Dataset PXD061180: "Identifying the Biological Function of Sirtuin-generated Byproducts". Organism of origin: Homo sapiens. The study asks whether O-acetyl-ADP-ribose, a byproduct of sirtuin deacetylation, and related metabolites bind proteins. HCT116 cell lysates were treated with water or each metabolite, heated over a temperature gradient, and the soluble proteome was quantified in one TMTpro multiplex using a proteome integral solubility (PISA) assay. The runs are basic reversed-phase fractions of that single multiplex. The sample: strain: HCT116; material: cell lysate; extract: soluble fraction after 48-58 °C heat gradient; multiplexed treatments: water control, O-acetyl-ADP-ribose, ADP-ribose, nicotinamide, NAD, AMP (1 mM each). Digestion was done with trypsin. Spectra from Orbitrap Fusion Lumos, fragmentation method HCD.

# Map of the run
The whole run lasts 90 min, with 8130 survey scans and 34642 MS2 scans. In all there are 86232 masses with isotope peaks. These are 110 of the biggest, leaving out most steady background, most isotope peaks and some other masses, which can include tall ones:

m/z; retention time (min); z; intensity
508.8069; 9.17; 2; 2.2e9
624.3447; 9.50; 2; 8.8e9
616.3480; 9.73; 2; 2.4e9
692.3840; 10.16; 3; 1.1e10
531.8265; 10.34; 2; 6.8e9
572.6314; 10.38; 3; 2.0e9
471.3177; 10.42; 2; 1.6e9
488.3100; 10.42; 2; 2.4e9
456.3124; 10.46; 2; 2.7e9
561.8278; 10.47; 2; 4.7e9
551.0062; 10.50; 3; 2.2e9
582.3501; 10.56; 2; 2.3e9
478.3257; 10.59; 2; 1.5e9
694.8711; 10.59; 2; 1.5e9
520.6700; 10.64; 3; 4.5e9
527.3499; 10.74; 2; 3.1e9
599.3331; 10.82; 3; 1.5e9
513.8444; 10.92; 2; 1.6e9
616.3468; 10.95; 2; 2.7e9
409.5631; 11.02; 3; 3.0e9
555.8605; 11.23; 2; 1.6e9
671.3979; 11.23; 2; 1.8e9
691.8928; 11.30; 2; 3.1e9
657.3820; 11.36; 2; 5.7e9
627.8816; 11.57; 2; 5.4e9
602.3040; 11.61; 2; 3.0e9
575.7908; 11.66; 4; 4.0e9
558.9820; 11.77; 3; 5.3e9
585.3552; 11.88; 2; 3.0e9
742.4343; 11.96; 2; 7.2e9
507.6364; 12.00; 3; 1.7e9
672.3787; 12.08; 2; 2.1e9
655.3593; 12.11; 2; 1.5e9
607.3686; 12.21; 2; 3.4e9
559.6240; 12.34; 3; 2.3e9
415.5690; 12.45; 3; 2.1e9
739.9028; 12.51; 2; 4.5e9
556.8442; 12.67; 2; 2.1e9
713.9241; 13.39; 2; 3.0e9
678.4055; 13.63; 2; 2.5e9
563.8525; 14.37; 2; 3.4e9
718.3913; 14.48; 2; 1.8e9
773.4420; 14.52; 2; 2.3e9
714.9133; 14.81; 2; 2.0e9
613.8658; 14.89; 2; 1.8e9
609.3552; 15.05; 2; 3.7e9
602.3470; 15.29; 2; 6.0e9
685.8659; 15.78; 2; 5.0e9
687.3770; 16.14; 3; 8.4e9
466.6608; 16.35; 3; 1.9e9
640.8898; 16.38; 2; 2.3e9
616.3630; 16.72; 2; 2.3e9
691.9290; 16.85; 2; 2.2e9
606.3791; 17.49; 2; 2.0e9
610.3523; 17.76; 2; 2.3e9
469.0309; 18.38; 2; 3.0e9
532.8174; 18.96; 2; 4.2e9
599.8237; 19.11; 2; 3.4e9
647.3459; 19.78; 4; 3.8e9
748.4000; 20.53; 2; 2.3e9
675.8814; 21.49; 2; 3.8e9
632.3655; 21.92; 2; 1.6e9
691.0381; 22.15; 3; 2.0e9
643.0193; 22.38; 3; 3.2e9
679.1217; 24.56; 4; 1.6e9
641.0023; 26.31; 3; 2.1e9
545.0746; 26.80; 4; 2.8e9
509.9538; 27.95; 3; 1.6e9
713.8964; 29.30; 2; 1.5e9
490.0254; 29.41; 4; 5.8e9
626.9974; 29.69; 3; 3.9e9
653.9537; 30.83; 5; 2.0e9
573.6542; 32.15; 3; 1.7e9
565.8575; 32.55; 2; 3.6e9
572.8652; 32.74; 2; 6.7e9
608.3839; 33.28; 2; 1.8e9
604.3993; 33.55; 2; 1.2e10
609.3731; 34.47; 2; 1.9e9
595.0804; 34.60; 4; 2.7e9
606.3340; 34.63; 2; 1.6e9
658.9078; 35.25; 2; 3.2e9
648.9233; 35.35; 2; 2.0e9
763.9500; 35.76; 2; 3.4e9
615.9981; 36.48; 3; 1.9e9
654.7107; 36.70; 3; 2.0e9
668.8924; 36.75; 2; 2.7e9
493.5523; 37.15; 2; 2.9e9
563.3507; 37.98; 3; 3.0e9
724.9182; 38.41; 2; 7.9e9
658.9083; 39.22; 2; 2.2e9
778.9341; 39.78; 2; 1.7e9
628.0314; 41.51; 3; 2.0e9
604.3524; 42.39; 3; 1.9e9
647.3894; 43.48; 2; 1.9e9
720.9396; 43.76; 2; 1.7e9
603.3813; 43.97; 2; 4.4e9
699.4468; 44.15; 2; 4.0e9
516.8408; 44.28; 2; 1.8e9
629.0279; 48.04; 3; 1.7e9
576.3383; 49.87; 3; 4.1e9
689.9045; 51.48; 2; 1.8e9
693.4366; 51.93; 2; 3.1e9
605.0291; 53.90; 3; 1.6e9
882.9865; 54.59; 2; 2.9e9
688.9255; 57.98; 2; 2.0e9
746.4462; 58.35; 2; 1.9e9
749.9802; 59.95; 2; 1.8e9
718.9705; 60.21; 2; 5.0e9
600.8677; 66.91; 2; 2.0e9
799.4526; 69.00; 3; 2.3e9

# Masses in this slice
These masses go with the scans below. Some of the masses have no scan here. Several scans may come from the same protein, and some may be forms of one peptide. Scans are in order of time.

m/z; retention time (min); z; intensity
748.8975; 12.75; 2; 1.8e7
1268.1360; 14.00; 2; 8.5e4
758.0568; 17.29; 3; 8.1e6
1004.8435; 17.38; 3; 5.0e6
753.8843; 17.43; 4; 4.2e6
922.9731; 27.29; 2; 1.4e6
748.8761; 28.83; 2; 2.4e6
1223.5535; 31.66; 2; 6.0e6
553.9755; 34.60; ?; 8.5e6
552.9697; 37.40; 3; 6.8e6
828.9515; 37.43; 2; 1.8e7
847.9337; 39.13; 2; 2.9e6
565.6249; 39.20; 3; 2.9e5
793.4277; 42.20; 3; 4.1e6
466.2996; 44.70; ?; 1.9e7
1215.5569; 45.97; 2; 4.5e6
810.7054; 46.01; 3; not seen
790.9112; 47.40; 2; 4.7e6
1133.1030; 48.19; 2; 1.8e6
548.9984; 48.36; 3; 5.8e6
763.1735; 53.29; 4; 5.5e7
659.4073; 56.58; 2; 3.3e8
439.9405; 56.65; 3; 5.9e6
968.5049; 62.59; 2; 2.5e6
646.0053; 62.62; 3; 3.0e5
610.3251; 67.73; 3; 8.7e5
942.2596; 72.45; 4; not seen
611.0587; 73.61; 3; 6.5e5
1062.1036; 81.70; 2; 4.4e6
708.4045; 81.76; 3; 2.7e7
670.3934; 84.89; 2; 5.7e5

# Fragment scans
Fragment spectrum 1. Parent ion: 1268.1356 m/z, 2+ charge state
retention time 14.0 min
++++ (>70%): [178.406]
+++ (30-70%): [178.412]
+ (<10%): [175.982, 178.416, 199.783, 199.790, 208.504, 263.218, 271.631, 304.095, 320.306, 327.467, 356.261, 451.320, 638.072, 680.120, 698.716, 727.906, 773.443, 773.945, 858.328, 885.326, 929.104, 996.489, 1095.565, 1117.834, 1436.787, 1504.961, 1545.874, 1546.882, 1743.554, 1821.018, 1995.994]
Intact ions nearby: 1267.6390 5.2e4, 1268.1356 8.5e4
Fragment assignments: none made
Call: not identified

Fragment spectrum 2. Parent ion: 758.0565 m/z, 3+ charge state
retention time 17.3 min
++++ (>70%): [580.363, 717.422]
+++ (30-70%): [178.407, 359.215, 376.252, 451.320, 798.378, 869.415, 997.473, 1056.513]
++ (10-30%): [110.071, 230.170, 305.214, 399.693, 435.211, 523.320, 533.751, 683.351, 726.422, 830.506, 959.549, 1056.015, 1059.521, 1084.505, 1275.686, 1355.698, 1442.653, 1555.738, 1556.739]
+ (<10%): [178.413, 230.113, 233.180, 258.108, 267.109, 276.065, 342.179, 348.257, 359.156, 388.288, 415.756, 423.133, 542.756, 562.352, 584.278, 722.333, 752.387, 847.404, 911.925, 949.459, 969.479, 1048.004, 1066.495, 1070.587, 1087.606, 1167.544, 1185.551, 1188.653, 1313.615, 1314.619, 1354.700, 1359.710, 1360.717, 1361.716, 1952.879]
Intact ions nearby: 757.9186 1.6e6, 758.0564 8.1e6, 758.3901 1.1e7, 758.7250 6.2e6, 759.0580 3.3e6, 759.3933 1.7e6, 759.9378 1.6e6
Fragment assignments: y1 451.320; y2 580.363; y3 717.422; y3 2+ 359.215; y4 830.506; y4 2+ 415.756; y5 959.549; y6 1087.606; y7 1188.653; y8 1275.686; b1 376.252; b2 523.320; b3 683.351; b4 798.378; b5 869.415; b6 997.473; b7 1084.505; b8 1185.551; b9 1313.615; b10 1442.653; b11 1555.738; y2-H2O 562.352; y6-NH3 1070.587; b7-H2O 1066.495; b8-H2O 1167.544; a1 348.257; a6 969.479; a7 1056.513; precursor-NH3 3+ 752.387; internal TQ 230.113; internal QE 258.108; internal HE 267.109; internal C(cam)D 276.065; internal TQE 359.156; internal FC(cam)D 423.133; imm. H 110.071; whole tag 305.214; b9 isotope 1314.619; b11 isotope 1556.739
Call: (tmtpro)-AFC(cam)DAQSTQEIHEK(tmtpro) (almost certain, 99%)
Source protein: C-terminal-binding protein 1 (CTBP1, Q13363) (or a close relative)

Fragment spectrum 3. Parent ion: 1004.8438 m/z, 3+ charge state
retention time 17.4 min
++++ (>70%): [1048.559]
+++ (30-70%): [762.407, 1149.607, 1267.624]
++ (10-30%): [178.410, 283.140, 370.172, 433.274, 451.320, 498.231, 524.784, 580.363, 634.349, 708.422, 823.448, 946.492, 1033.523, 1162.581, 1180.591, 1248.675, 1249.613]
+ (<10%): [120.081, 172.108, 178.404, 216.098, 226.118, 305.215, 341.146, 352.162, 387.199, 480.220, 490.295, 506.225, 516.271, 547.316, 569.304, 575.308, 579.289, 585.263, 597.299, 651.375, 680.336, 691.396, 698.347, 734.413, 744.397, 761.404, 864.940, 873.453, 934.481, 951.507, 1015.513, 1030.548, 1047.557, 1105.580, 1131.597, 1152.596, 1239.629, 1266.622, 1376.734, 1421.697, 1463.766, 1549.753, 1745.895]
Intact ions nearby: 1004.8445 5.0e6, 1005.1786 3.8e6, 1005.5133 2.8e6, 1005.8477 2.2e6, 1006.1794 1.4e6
Fragment assignments: y1 451.320; y2 580.363; y3 708.422; y4 823.448; y5 951.507; y6 1048.559; y6 2+ 524.784; y7 1149.607; y7 2+ 575.308; y8 1248.675; y9 1376.734; y10 1463.766; y13 1745.895; y13 2+ 873.453; b1 433.274; b2 490.295; b3 547.316; b4 634.349; b5 762.407; b7 946.492; b8 1033.523; b9 1180.591; b10 1267.624; b12 1421.697; b13 1549.753; y3-NH3 691.396; y5-NH3 934.481; y6-H2O 1030.548; y6-NH3 2+ 516.271; y7-H2O 1131.597; y13-NH3 2+ 864.940; b5-H2O 744.397; b8-H2O 1015.513; b9-H2O 1162.581; b10-H2O 1249.613; a5 734.413; a9 1152.596; a10 1239.629; internal SQ 216.098; internal QP 226.118; internal PGQ 283.140; internal PQD 341.146; internal GSQP 370.172; internal PGQSQ 498.231; internal PSSFS 506.225; internal PGQSQV 597.299; imm. F 120.081; whole tag 305.215
Call: (tmtpro)-QGGSQPSSFSPGQSQVTPQDQEK(tmtpro) (almost certain, 99%)
Source protein: Cleavage stimulation factor subunit 2 tau variant (CSTF2T, Q9H0L4)

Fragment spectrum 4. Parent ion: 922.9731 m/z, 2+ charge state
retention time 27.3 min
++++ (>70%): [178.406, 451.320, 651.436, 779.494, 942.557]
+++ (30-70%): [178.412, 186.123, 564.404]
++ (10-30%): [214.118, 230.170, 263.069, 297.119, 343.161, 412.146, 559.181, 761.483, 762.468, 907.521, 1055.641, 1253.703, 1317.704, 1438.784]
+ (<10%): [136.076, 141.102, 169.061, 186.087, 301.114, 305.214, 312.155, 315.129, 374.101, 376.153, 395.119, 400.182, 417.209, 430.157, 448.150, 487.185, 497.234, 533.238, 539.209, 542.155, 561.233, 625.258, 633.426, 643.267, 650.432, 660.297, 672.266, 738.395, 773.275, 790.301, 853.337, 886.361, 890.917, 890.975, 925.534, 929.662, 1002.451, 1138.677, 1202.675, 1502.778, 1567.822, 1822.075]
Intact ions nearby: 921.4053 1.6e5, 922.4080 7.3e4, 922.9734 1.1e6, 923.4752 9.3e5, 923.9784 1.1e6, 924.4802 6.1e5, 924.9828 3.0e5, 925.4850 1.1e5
Fragment assignments: y1 451.320; y2 564.404; y3 651.436; y4 779.494; y5 942.557; y6 1055.641; y7 1202.675; y8 1317.704; y10 1502.778; b2 214.118; b3 343.161; b4 400.182; b6 643.267; b7 790.301; y3-H2O 633.426; y4-H2O 761.483; y4-NH3 762.468; y5-NH3 925.534; y7-CH4SO 1138.677; y8-CH4SO 1253.703; y10-CH4SO 1438.784; y11-CH4SO 1567.822; b6-H2O 625.258; b7-NH3 773.275; b8-NH3 886.361; b9-CH4SO 1002.451; a2 186.123; precursor-CH4SO 2+ 890.975; internal GQ 186.087; internal DM(ox) 263.069; internal EGQ-H2O 297.119; internal GQD 301.114; internal EGQ 315.129; internal DM(ox)L 376.153; internal EGQD 430.157; internal GQDM(ox) 448.150; imm. Y 136.076; whole tag 305.214
Call: NVEGQDM(ox)LYQSLK(tmtpro) (almost certain, 99%)
Source protein: AP-1 complex subunit beta-1 (AP1B1, Q10567) (or a close relative)

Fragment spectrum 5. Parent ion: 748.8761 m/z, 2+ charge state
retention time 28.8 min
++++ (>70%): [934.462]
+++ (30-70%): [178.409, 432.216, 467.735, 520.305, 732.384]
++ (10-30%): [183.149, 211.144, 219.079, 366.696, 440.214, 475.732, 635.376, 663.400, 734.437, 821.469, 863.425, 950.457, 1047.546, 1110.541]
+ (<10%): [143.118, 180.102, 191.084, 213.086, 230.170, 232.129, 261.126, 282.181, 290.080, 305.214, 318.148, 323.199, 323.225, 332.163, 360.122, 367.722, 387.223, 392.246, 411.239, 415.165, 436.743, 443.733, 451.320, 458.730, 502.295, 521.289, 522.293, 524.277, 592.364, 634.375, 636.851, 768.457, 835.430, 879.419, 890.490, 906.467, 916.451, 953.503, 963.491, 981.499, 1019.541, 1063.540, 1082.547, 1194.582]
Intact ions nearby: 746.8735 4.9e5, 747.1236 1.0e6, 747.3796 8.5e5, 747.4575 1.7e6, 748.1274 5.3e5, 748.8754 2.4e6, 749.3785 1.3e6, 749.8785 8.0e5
Fragment assignments: y2 232.129; b1 392.246; b2 520.305; b4 732.384; b5 863.425; b6 934.462; b7 1047.546; b8 1194.582; b2-H2O 502.295; b6-H2O 916.451; a5 835.430; a6 906.467; internal M(ox)AV 318.148; internal AIM(ox) 332.163; internal PDMA 415.165; whole tag 305.214
Call: (tmtpro)-SQPDMAIM(ox)AVN (almost certain, 99%)
Source protein: AP-1 complex subunit beta-1 (AP1B1, Q10567) (or a close relative)

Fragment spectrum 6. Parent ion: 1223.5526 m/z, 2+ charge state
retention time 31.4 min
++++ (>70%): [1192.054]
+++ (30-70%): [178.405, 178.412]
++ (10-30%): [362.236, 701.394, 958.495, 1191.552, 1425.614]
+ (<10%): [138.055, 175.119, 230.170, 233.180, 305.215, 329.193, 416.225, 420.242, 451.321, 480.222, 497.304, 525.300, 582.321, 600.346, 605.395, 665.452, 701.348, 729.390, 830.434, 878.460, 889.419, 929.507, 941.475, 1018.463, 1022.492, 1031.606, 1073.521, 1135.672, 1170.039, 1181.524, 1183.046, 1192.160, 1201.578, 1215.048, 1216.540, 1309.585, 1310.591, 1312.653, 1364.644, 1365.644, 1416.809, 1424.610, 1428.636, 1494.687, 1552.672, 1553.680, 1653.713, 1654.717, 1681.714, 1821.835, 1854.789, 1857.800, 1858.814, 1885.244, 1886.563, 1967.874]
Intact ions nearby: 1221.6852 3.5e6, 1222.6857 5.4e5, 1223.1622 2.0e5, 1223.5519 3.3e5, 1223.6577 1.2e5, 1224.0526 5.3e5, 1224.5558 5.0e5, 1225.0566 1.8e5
Fragment assignments: y1 175.119; y4 480.222; y9 1022.492; y12 1428.636; b1 362.236; b2 525.300; b3 582.321; b4 729.390; b5 889.419; b6 1018.463; b7 1181.524; b8 1309.585; b9 1424.610; b10 1552.672; b11 1681.714; y3-CH4SO 329.193; y4-CH4SO 416.225; y6-CH4SO 600.346; y8-CH4SO 830.434; y9-CH4SO 958.495; y10-CH4SO 1073.521; y11-CH4SO 1201.578; y12-CH4SO 1364.644; y16-CH4SO 1857.800; a2 497.304; a4 701.394; a11 1653.713; precursor-CH4SO 2+ 1191.552; precursor-NH3 2+ 1215.048; whole tag 305.215; b8 isotope 1310.591; y12-CH4SO isotope 1365.644; b9 isotope 1425.614; b10 isotope 1553.680; a11 isotope 1654.717; y16-CH4SO isotope 1858.814
Call: (tmtpro)-GYGFC(cam)EYQDQETALSAM(ox)R (almost certain, 99%)
Source protein: Cleavage stimulation factor subunit 2 tau variant (CSTF2T, Q9H0L4) (or a close relative)

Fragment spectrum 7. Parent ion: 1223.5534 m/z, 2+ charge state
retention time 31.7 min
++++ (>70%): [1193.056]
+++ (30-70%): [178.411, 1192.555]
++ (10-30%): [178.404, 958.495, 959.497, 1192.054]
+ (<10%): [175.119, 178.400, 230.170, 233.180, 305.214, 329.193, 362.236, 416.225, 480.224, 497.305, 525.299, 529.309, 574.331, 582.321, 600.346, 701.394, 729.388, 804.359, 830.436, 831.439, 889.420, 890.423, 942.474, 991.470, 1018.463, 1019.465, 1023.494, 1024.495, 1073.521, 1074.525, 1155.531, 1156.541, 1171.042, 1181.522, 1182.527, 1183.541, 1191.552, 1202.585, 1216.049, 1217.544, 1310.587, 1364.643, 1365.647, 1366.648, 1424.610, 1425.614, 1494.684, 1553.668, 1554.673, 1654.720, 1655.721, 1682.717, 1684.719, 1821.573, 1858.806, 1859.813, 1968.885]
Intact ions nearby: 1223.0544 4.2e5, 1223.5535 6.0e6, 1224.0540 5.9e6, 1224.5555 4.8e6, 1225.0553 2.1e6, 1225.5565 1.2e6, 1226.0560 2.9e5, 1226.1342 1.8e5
Same precursor as scan 6 and at about the same time. The peaks in common include that scan's b3, b4, b5, b6, b7, b9, y1 and y4.
Fragment assignments: y1 175.119; y4 480.224; b1 362.236; b2 525.299; b3 582.321; b4 729.388; b5 889.420; b6 1018.463; b7 1181.522; b9 1424.610; y3-CH4SO 329.193; y4-CH4SO 416.225; y5-CH4SO 529.309; y6-CH4SO 600.346; y8-CH4SO 830.436; y9-CH4SO 958.495; y10-CH4SO 1073.521; y12-CH4SO 1364.643; a2 497.305; a4 701.394; precursor-CH4SO 2+ 1191.552; whole tag 305.214; y8-CH4SO isotope 831.439; b5 isotope 890.423; y9-CH4SO isotope 959.497; b6 isotope 1019.465; b7 isotope 1182.527; y12-CH4SO isotope 1365.647; y12-CH4SO 2nd isotope 1366.648
Call: (tmtpro)-GYGFC(cam)EYQDQETALSAM(ox)R (highly likely, 90%)
Source protein: Cleavage stimulation factor subunit 2 tau variant (CSTF2T, Q9H0L4) (or a close relative)

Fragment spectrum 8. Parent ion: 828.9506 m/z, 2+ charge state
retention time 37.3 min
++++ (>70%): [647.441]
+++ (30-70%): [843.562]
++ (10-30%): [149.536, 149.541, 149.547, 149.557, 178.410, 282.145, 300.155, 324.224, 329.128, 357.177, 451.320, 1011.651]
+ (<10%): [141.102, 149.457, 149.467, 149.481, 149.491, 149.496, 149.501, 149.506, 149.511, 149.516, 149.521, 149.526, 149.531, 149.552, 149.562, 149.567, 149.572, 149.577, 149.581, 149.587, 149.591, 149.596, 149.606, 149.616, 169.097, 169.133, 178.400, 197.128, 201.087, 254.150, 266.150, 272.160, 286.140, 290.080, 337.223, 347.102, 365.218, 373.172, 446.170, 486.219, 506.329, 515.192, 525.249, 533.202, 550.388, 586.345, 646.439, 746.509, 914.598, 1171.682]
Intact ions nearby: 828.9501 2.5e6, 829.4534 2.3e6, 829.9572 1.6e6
Fragment assignments: y1 451.320; y2 550.388; y3 647.441; y4 746.509; y5 843.562; y6 914.598; y7 1011.651; y7 2+ 506.329; y8 1171.682; y8 2+ 586.345; b2 201.087; b3 300.155; b4 357.177; b5 486.219; b3-H2O 282.145; a3 272.160; internal PA-CO 141.102; internal PA 169.097; internal PV-CO 169.133; internal PV 197.128; internal PAP 266.150; internal VGE 286.140; internal EC(cam) 290.080; internal C(cam)PA 329.128; internal GEC(cam) 347.102; internal PAPV 365.218; internal SVGE 373.172; internal VGEC(cam) 446.170
Call: (ac)-ASVGEC(cam)PAPVPVK(tmtpro) (almost certain, 99%)
Source protein: ATP synthase F(0) complex subunit f, mitochondrial (ATP5MF, P56134)

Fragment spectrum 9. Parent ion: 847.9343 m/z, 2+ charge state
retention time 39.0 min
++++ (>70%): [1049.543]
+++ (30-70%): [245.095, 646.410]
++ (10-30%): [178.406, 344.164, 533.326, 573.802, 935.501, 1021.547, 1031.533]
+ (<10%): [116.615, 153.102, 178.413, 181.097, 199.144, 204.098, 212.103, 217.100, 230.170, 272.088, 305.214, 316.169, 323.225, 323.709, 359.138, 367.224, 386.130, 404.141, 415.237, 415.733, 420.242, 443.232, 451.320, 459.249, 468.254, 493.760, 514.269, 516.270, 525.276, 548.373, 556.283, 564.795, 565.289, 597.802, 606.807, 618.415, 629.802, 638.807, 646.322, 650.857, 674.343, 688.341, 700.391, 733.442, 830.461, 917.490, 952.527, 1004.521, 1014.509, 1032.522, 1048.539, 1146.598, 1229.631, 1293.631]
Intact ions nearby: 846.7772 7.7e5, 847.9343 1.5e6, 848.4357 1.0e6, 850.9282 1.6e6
Fragment assignments: y2 204.098; y6 646.322; b1 420.242; b2 533.326; b3 646.410; b4 733.442; b6 935.501; b7 1049.543; b8 1146.598; b9 1293.631; b5-H2O 830.461; b6-H2O 917.490; b7-H2O 1031.533; b7-NH3 1032.522; b9-CH4SO 1229.631; a3 618.415; a7 1021.547; internal VV 199.144; internal NP 212.103; internal PM(ox)-CO 217.100; internal PM(ox) 245.095; internal PM(ox)V 344.164; internal NPM(ox) 359.138; internal SDSN 404.141; internal PM(ox)VV 443.232; internal PM(ox)VVA 514.269; whole tag 305.214
Call: (tmtpro)-DLISDSNPM(ox)VVAN (almost certain, 99%)
Source protein: AP-1 complex subunit beta-1 (AP1B1, Q10567)

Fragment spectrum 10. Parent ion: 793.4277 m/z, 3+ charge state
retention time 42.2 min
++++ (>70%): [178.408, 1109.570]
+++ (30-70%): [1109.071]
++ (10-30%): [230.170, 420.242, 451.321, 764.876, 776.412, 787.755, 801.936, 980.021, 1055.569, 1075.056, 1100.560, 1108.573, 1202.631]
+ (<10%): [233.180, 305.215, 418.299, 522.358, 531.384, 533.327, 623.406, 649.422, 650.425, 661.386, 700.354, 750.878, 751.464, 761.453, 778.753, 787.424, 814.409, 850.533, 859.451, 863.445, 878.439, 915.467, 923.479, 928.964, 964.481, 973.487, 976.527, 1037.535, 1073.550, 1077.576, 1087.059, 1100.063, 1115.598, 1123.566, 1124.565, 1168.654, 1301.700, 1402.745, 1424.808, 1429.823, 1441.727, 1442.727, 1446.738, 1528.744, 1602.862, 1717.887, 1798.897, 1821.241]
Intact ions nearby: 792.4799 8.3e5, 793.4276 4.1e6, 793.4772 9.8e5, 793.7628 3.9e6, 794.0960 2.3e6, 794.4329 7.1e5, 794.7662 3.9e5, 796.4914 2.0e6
Fragment assignments: y1 451.321; y2 522.358; y3 623.406; y4 751.464; y5 850.533; y7 1115.598; y8 1202.631; y9 1301.700; y10 1402.745; y12 1602.862; y12 2+ 801.936; y13 1717.887; y13 2+ 859.451; y14 2+ 923.479; y15 2+ 980.021; b1 420.242; b2 533.327; b3 661.386; b4 776.412; b5 863.445; b6 976.527; b7 1077.576; b11 1528.744; precursor-H2O 3+ 787.424; precursor-NH3 3+ 787.755; whole tag 305.215
Call: (tmtpro)-DIQDSLTVSNEVQTAK(tmtpro) with a sodium ion in place of a proton (+21.982 Da) (unlocalised) (highly likely, 90%)
Source protein: F-actin-capping protein subunit alpha-2 (CAPZA2, P47755)

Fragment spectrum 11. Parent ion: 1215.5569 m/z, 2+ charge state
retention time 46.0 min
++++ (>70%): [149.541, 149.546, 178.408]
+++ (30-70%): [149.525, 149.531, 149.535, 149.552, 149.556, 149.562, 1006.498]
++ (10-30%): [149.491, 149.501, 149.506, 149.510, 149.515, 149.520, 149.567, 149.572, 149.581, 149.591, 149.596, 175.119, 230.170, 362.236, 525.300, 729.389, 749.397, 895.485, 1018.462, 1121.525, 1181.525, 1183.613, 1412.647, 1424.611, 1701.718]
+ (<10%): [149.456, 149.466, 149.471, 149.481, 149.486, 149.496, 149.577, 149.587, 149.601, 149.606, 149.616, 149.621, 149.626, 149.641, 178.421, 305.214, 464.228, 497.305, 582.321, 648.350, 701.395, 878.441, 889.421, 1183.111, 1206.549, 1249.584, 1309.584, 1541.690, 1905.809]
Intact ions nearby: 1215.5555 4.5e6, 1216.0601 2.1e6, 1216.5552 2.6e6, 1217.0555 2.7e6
Compared with scan 6, this peptide measures about 15.99 Da lighter. Recurring here: scan 6's b3, b4, b5, b6, b7, b8, b9 and y1. Moved by the same mass: scan 6's y4 to 464.228, y9 to 1006.498, y12 to 1412.647.
Fragment assignments: y1 175.119; y4 464.228; y6 648.350; y7 749.397; y8 878.441; y9 1006.498; y10 1121.525; y11 1249.584; y12 1412.647; y13 1541.690; y14 1701.718; y16 1905.809; b1 362.236; b2 525.300; b3 582.321; b4 729.389; b5 889.421; b6 1018.462; b7 1181.525; b8 1309.584; b9 1424.611; a2 497.305; a4 701.395; precursor-H2O 2+ 1206.549; whole tag 305.214
Call: (tmtpro)-GYGFC(cam)EYQDQETALSAMR (almost certain, 99%)
Source protein: Cleavage stimulation factor subunit 2 tau variant (CSTF2T, Q9H0L4) (or a close relative)

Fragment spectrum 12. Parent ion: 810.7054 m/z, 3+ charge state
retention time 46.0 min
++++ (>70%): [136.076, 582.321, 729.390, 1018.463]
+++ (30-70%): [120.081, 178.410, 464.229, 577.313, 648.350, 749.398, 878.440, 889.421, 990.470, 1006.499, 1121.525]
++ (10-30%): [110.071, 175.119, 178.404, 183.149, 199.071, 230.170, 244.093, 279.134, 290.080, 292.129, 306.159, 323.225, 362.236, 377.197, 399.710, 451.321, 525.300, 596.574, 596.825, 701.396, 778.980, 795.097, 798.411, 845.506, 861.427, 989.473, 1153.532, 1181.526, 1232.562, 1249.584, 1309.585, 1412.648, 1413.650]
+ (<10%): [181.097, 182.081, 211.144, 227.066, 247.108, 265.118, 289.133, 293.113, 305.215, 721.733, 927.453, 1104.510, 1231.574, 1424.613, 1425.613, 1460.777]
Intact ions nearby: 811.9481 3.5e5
The same neutral mass as scan 11, at another charge and at about the same time. Shared peaks include scan 11's y4, y6, y7, y8, y9, y10, y11 and y12.
Fragment assignments: y1 175.119; y2 306.159; y3 377.197; y4 464.229; y5 577.313; y6 648.350; y7 749.398; y8 878.440; y9 1006.499; y10 1121.525; y11 1249.584; y12 1412.648; b1 362.236; b2 525.300; b3 582.321; b4 729.390; b5 889.421; b6 1018.463; b7 1181.526; b8 1309.585; b9 1424.613; y2-NH3 289.133; y9-NH3 989.473; y11-H2O 1231.574; y11-NH3 1232.562; a4 701.396; a5 861.427; a6 990.470; a7 1153.532; internal QD 244.093; internal EY-CO 265.118; internal C(cam)E 290.080; internal YQ 292.129; internal EY 293.113; imm. F 120.081; imm. Y 136.076; whole tag 305.215; y12 isotope 1413.650; b9 isotope 1425.613
Call: (tmtpro)-GYGFC(cam)EYQDQETALSAMR (almost certain, 99%)
Source protein: Cleavage stimulation factor subunit 2 tau variant (CSTF2T, Q9H0L4) (or a close relative)

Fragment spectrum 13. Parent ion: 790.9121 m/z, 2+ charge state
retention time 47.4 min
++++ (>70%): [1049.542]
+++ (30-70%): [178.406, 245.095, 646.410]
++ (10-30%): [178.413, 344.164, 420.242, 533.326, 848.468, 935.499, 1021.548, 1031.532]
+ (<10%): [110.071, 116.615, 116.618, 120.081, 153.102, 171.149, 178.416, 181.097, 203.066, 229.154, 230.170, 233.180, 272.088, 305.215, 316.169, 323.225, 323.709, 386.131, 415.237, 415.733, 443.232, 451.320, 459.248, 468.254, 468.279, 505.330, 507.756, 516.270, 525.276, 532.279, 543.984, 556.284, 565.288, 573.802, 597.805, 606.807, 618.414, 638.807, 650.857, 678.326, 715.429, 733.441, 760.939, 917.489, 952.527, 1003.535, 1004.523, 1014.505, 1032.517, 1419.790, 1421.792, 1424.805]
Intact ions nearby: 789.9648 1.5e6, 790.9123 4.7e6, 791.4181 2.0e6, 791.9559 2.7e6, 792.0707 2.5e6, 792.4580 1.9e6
Relative to scan 9, the neutral mass is about 114.04 Da lighter. Recurring here: scan 9's b1, b2, b3, b4, b6 and b7. Moved by the same mass: scan 9's y6 to 532.279 (y5 here).
Fragment assignments: y5 532.279; b1 420.242; b2 533.326; b3 646.410; b4 733.441; b5 848.468; b6 935.499; b7 1049.542; y5-CH4SO 468.279; b4-H2O 715.429; b6-H2O 917.489; b7-H2O 1031.532; b7-NH3 1032.517; a2 505.330; a3 618.414; a7 1021.548; internal SD 203.066; internal PM(ox) 245.095; internal PM(ox)V 344.164; internal PM(ox)VV 443.232; whole tag 305.215
Call: (tmtpro)-DLISDSNPM(ox)VVA (almost certain, 99%)
Source protein: AP-1 complex subunit beta-1 (AP1B1, Q10567)

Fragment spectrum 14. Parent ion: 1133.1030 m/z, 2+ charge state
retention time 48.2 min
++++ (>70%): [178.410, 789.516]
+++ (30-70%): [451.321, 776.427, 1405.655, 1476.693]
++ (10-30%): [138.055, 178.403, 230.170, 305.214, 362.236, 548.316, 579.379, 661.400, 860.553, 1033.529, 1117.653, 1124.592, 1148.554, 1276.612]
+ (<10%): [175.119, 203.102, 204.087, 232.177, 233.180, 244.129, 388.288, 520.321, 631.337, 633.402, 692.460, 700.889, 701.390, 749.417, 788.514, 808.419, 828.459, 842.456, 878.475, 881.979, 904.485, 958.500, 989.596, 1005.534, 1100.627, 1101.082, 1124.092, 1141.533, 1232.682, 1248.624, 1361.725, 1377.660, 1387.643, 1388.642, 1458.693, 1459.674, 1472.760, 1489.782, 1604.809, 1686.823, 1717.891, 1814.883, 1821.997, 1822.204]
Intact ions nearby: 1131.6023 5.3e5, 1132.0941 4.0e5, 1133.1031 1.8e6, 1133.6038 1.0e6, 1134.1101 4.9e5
Fragment assignments: y1 451.321; y2 579.379; y3 692.460; y4 789.516; y5 860.553; y6 989.596; y7 1117.653; y8 1232.682; y9 1361.725; y10 1489.782; y11 1604.809; y12 1717.891; b1 362.236; b2 548.316; b3 661.400; b4 776.427; b5 904.485; b6 1033.529; b7 1148.554; b8 1276.612; b9 1405.655; b10 1476.693; b12 1686.823; b13 1814.883; y7-NH3 1100.627; y10-NH3 1472.760; b9-H2O 1387.643; b9-NH3 1388.642; b10-H2O 1458.693; b10-NH3 1459.674; a2 520.321; a3 633.402; a6 1005.534; a8 1248.624; a9 1377.660; precursor-H2O 2+ 1124.092; precursor-NH3 2+ 1124.592; whole tag 305.214
Call: (tmtpro)-GWLDQEDQEAPLQK(tmtpro) (almost certain, 99%)
Source protein: MAP7 domain-containing protein 3 (MAP7D3, Q8IWC1)

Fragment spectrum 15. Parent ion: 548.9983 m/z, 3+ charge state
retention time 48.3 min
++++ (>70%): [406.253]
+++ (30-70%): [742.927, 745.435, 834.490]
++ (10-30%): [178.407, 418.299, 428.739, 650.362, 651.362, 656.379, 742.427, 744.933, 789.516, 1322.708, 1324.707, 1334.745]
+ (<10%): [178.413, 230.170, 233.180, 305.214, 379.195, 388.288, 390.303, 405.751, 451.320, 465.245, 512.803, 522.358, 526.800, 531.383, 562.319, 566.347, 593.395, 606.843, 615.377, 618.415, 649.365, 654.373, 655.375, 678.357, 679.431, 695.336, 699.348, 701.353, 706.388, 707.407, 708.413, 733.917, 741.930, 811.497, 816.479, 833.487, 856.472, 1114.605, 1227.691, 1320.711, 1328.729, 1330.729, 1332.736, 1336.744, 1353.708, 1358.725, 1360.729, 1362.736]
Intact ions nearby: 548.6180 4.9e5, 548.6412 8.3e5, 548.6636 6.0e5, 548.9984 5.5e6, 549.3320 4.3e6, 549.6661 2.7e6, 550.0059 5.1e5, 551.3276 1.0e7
Fragment assignments: y1 451.320; y2 522.358; y3 593.395; y5 789.516; y8 1114.605; y9 1227.691; b1 418.299; b2 531.383; b3 618.415; b5 856.472; a1 390.303; whole tag 305.214
Call: (tmtpro)-LLSTDPVAAK(tmtpro) with a sodium ion in place of a proton (+21.982 Da) (unlocalised) (about even, 40%)
Source protein: AP-1 complex subunit beta-1 (AP1B1, Q10567), if the peptide is right

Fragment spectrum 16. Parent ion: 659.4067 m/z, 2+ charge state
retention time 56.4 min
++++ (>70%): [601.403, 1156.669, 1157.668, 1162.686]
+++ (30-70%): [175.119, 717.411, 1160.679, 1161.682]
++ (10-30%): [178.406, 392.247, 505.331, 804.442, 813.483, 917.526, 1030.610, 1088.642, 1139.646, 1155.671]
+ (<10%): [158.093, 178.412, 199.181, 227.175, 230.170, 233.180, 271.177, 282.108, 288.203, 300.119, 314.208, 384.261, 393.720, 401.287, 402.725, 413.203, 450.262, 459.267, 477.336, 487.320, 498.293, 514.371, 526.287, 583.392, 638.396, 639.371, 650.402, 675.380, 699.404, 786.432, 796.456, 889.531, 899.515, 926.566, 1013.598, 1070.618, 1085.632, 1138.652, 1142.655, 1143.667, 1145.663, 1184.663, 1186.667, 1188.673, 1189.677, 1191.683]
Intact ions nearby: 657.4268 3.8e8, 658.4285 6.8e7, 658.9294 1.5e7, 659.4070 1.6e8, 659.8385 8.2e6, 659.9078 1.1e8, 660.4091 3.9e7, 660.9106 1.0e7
Fragment assignments: y1 175.119; y2 288.203; y3 401.287; y4 514.371; y5 601.403; y7 813.483; y8 926.566; b1 392.247; b2 505.331; b4 717.411; b5 804.442; b6 917.526; b7 1030.610; y1-NH3 158.093; y2-NH3 271.177; y3-NH3 384.261; y5-H2O 583.392; y7-NH3 796.456; b2-H2O 487.320; b4-H2O 699.404; b5-H2O 786.432; b6-H2O 899.515; a2 477.336; a6 889.531; precursor-H2O 2+ 650.402; internal PDS-H2O 282.108; internal PDS 300.119; internal SLL 314.208; internal IPDS 413.203; internal PDSLL 526.287; internal PDSLLI 639.371
Call: (tmtpro)-SIPDSLLIR (almost certain, 99%)
Source protein: Adenylate kinase 2, mitochondrial (AK2, P54819)

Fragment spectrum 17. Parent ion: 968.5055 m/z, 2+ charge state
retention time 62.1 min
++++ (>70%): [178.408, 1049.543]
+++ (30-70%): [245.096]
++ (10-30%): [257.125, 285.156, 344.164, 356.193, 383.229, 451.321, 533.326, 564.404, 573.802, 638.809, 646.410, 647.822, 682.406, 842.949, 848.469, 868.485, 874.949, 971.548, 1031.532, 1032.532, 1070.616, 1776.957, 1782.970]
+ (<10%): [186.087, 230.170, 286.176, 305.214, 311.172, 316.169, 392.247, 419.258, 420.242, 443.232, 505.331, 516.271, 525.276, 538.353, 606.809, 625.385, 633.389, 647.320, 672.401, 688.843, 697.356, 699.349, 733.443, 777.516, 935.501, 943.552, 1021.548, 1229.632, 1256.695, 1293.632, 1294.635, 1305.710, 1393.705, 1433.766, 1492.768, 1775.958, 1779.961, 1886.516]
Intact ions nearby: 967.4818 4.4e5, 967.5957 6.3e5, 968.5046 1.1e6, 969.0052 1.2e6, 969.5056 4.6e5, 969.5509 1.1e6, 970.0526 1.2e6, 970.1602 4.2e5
Against scan 9, this peptide measures about 241.14 Da heavier. The peaks in common include scan 9's b1, b2, b3, b4, b6, b7 and b9.
Fragment assignments: b1 420.242; b2 533.326; b3 646.410; b4 733.443; b5 848.469; b6 935.501; b7 1049.543; b9 1293.632; y4-H2O 356.193; b7-H2O 1031.532; b9-CH4SO 1229.632; a1 392.247; a2 505.331; a7 1021.548; internal ANA 257.125; internal VAN 285.156; internal PM(ox)V 344.164; internal PM(ox)VV 443.232; whole tag 305.214; b7-H2O isotope 1032.532; b9 isotope 1294.635
Call: (tmtpro)-DLISDSNPM(ox)VVANAVA (almost certain, 99%)
Source protein: AP-1 complex subunit beta-1 (AP1B1, Q10567)

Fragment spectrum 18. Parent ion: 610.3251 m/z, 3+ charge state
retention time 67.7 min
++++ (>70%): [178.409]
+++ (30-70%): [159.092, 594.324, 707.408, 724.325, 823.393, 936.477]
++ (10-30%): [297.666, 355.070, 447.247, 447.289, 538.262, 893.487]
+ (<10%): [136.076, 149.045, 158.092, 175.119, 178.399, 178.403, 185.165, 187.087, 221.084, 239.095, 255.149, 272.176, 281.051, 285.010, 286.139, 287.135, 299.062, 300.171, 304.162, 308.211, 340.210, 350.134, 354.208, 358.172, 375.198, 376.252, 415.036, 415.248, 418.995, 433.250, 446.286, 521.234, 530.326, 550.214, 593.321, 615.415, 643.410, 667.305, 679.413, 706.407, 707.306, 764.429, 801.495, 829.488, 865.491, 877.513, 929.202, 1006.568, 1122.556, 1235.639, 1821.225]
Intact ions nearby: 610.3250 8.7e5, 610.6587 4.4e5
Fragment assignments: y1 175.119; y2 304.162; y3 375.198; y4 538.262; y5 667.305; y6 724.325; y7 823.393; y8 936.477; y9 1122.556; y10 1235.639; b1 376.252; b2 447.289; b3 594.324; b4 707.408; b5 893.487; b6 1006.568; y1-NH3 158.092; y2-NH3 287.135; y3-NH3 358.172; y4-NH3 521.234; y6-NH3 707.306; b3-CH4SO 530.326; b4-CH4SO 643.410; b5-CH4SO 829.488; a4 679.413; a5 865.491; internal IW-CO 272.176; internal VGE 286.139; internal IW 300.171; internal GEY 350.134; imm. Y 136.076; imm. W 159.092
Call: (tmtpro)-AAM(ox)IWIVGEYAER (almost certain, 99%)
Source protein: AP-1 complex subunit beta-1 (AP1B1, Q10567) (or a close relative)

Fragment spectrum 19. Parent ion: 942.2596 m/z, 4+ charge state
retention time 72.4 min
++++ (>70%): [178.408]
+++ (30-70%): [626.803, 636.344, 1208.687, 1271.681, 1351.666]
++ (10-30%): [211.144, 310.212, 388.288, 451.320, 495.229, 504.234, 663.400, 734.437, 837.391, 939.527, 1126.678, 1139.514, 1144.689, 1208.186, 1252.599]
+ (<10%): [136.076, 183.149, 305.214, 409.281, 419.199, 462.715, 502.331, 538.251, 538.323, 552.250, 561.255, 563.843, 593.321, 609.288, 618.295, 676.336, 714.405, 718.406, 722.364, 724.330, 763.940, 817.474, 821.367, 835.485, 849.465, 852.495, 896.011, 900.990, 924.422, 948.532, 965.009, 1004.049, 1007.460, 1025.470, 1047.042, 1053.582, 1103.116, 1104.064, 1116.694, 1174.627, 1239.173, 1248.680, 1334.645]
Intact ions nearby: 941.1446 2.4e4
Fragment assignments: y1 451.320; y3 663.400; y4 734.437; y5 849.465; y6 948.532; y8 1174.627; y9 1271.681; y9 2+ 636.344; y10 2+ 852.495; y11 2+ 896.011; y12 2+ 939.527; y13 2+ 1004.049; y14 2+ 1053.582; y15 2+ 1103.116; y17 2+ 1208.186; b3 593.321; b4 722.364; b5 837.391; b6 924.422; b7 1025.470; b8 1139.514; b9 1252.599; b10 1351.666; b7-H2O 1007.460; b10-NH3 1334.645; b18-H2O 2+ 1239.173; internal PL-CO 183.149; internal PL 211.144; internal LVP 310.212; internal VPLV 409.281; internal PPEVD 538.251; internal PLVVE 538.323; internal PPEVDA 609.288; whole tag 305.214; y17 2+ isotope 1208.687
Call: (tmtpro)-NSSEDSTNLVPLVVESSK(tmtpro)PPEVDAPDK(tmtpro) (almost certain, 99%)
Source protein: Soluble lamin-associated protein of 75 kDa (FAM169A, Q9Y6X4)

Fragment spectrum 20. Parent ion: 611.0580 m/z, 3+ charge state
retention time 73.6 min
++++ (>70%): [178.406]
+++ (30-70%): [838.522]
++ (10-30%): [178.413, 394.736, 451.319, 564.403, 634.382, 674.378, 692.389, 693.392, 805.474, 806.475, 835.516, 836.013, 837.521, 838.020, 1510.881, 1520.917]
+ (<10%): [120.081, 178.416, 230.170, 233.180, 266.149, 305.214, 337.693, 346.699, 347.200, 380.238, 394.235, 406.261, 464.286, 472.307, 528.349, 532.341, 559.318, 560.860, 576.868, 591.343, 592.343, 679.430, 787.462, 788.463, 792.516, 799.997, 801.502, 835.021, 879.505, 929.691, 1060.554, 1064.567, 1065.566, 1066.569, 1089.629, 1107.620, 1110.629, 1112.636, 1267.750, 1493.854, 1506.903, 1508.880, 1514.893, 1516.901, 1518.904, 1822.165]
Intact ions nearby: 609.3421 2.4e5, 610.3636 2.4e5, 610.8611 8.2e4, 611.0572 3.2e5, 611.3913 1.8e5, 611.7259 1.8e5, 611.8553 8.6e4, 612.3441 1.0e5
Fragment assignments: none made
Call: no confident match

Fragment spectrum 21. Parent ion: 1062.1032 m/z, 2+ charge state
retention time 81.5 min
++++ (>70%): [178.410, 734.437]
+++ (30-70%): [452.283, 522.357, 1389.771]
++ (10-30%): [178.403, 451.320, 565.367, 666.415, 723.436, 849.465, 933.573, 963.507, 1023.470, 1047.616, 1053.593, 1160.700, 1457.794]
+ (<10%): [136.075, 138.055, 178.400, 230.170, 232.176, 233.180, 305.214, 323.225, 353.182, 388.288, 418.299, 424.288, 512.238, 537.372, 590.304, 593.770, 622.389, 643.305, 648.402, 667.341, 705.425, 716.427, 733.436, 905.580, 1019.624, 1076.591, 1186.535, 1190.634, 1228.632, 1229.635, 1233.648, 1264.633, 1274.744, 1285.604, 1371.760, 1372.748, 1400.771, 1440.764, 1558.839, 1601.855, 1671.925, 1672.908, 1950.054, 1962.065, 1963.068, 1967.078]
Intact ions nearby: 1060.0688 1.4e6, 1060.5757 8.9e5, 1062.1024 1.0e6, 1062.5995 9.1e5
Fragment assignments: y1 451.320; y2 522.357; y4 734.437; y5 849.465; y6 963.507; y7 1076.591; y8 1190.634; y10 1400.771; y11 1457.794; y12 1558.839; y13 1671.925; b1 452.283; b2 565.367; b3 666.415; b4 723.436; b6 933.573; b7 1047.616; b8 1160.700; b9 1274.744; b10 1389.771; b12 1601.855; y4-H2O 716.427; y11-NH3 1440.764; b3-H2O 648.402; b4-H2O 705.425; b10-H2O 1371.760; b10-NH3 1372.748; a1 424.288; a2 537.372; a6 905.580; a7 1019.624; precursor-NH3 2+ 1053.593; internal PLNLND 667.341; whole tag 305.214
Call: (tmtpro)-FLTGPLNLNDPDAK(tmtpro) (almost certain, 99%)
Source protein: Vacuolar fusion protein CCZ1 homolog (CCZ1, P86791)

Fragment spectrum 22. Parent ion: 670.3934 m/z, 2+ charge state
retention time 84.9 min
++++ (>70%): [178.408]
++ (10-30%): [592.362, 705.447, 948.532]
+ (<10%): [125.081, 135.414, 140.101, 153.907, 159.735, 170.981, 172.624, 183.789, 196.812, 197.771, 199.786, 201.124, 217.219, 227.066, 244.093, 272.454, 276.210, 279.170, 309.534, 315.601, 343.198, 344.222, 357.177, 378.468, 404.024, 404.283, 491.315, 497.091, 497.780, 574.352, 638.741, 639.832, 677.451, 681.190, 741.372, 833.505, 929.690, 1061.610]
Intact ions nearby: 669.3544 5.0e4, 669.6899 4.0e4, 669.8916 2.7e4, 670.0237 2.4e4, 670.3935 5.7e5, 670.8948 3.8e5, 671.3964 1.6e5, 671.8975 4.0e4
Fragment assignments: y2 279.170; b1 404.283; b2 491.315; b3 592.362; b4 705.447; b5 833.505; b6 948.532; b7 1061.610; b3-H2O 574.352; a4 677.451; internal TLQ 343.198; internal LQD 357.177
Call: (tmtpro)-VSTLQDLLF (almost certain, 99%)
Source protein: C-terminal-binding protein 1 (CTBP1, Q13363)

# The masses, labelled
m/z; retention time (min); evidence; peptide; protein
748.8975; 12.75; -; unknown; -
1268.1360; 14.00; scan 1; unknown; -
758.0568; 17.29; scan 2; (tmtpro)-AFC(cam)DAQSTQEIHEK(tmtpro); CTBP1 (or a close relative)
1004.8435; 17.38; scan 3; (tmtpro)-QGGSQPSSFSPGQSQVTPQDQEK(tmtpro); CSTF2T
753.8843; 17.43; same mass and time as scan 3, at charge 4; (tmtpro)-QGGSQPSSFSPGQSQVTPQDQEK(tmtpro); CSTF2T
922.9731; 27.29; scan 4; NVEGQDM(ox)LYQSLK(tmtpro); AP1B1 (or a close relative)
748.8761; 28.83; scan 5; (tmtpro)-SQPDMAIM(ox)AVN; AP1B1 (or a close relative)
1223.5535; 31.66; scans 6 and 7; (tmtpro)-GYGFC(cam)EYQDQETALSAM(ox)R; CSTF2T (or a close relative)
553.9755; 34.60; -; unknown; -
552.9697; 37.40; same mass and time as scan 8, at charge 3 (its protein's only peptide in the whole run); (ac)-ASVGEC(cam)PAPVPVK(tmtpro); ATP5MF (rests on one peptide)
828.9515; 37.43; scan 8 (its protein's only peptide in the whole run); (ac)-ASVGEC(cam)PAPVPVK(tmtpro); ATP5MF (rests on one peptide)
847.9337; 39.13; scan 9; (tmtpro)-DLISDSNPM(ox)VVAN; AP1B1
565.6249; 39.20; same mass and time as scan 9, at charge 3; (tmtpro)-DLISDSNPM(ox)VVAN; AP1B1
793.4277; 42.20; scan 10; (tmtpro)-DIQDSLTVSNEVQTAK(tmtpro), carrying a sodium ion in place of a proton (+21.982 Da) at an undetermined site; CAPZA2
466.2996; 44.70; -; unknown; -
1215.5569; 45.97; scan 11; (tmtpro)-GYGFC(cam)EYQDQETALSAMR; CSTF2T (or a close relative)
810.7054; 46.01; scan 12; (tmtpro)-GYGFC(cam)EYQDQETALSAMR; CSTF2T (or a close relative)
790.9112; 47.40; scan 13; (tmtpro)-DLISDSNPM(ox)VVA; AP1B1
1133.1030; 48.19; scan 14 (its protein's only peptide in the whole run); (tmtpro)-GWLDQEDQEAPLQK(tmtpro); MAP7D3 (rests on one peptide)
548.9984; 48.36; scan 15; (tmtpro)-LLSTDPVAAK(tmtpro) + a sodium ion in place of a proton (+21.982 Da) (site open) (only a guess); AP1B1, if the peptide is right
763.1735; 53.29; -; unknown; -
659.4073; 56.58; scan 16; (tmtpro)-SIPDSLLIR; AK2
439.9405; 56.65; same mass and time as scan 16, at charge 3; (tmtpro)-SIPDSLLIR; AK2
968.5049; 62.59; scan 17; (tmtpro)-DLISDSNPM(ox)VVANAVA; AP1B1
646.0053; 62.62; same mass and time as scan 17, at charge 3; (tmtpro)-DLISDSNPM(ox)VVANAVA; AP1B1
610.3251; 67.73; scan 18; (tmtpro)-AAM(ox)IWIVGEYAER; AP1B1 (or a close relative)
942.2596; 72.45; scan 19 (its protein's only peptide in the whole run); (tmtpro)-NSSEDSTNLVPLVVESSK(tmtpro)PPEVDAPDK(tmtpro); FAM169A (rests on one peptide)
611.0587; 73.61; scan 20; unknown; -
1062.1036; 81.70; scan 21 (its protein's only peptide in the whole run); (tmtpro)-FLTGPLNLNDPDAK(tmtpro); CCZ1 (rests on one peptide)
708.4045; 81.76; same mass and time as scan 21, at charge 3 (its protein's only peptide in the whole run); (tmtpro)-FLTGPLNLNDPDAK(tmtpro); CCZ1 (rests on one peptide)
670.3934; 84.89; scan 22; (tmtpro)-VSTLQDLLF; CTBP1

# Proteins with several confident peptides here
- Scans 2 and 22: 2 peptides of C-terminal-binding protein 1 (CTBP1, Q13363). These scans cover residues 52-65 and 220-228 of its 440 residues. 1 of the peptides could also come from a close relative.
- Scans 3, 6, 7, 11 and 12: 2 peptides of Cleavage stimulation factor subunit 2 tau variant (CSTF2T, Q9H0L4). These scans cover residues 58-75 and 554-576 of its 616 residues. 1 of the peptides could also come from a close relative.
- Scans 4, 5, 9, 13, 17 and 18: 6 peptides of AP-1 complex subunit beta-1 (AP1B1, Q10567). These scans cover residues 79-89, 167-182, 446-458 and 889-901 of its 949 residues. 3 of the peptides could also come from a close relative. Scan 15 may belong here too.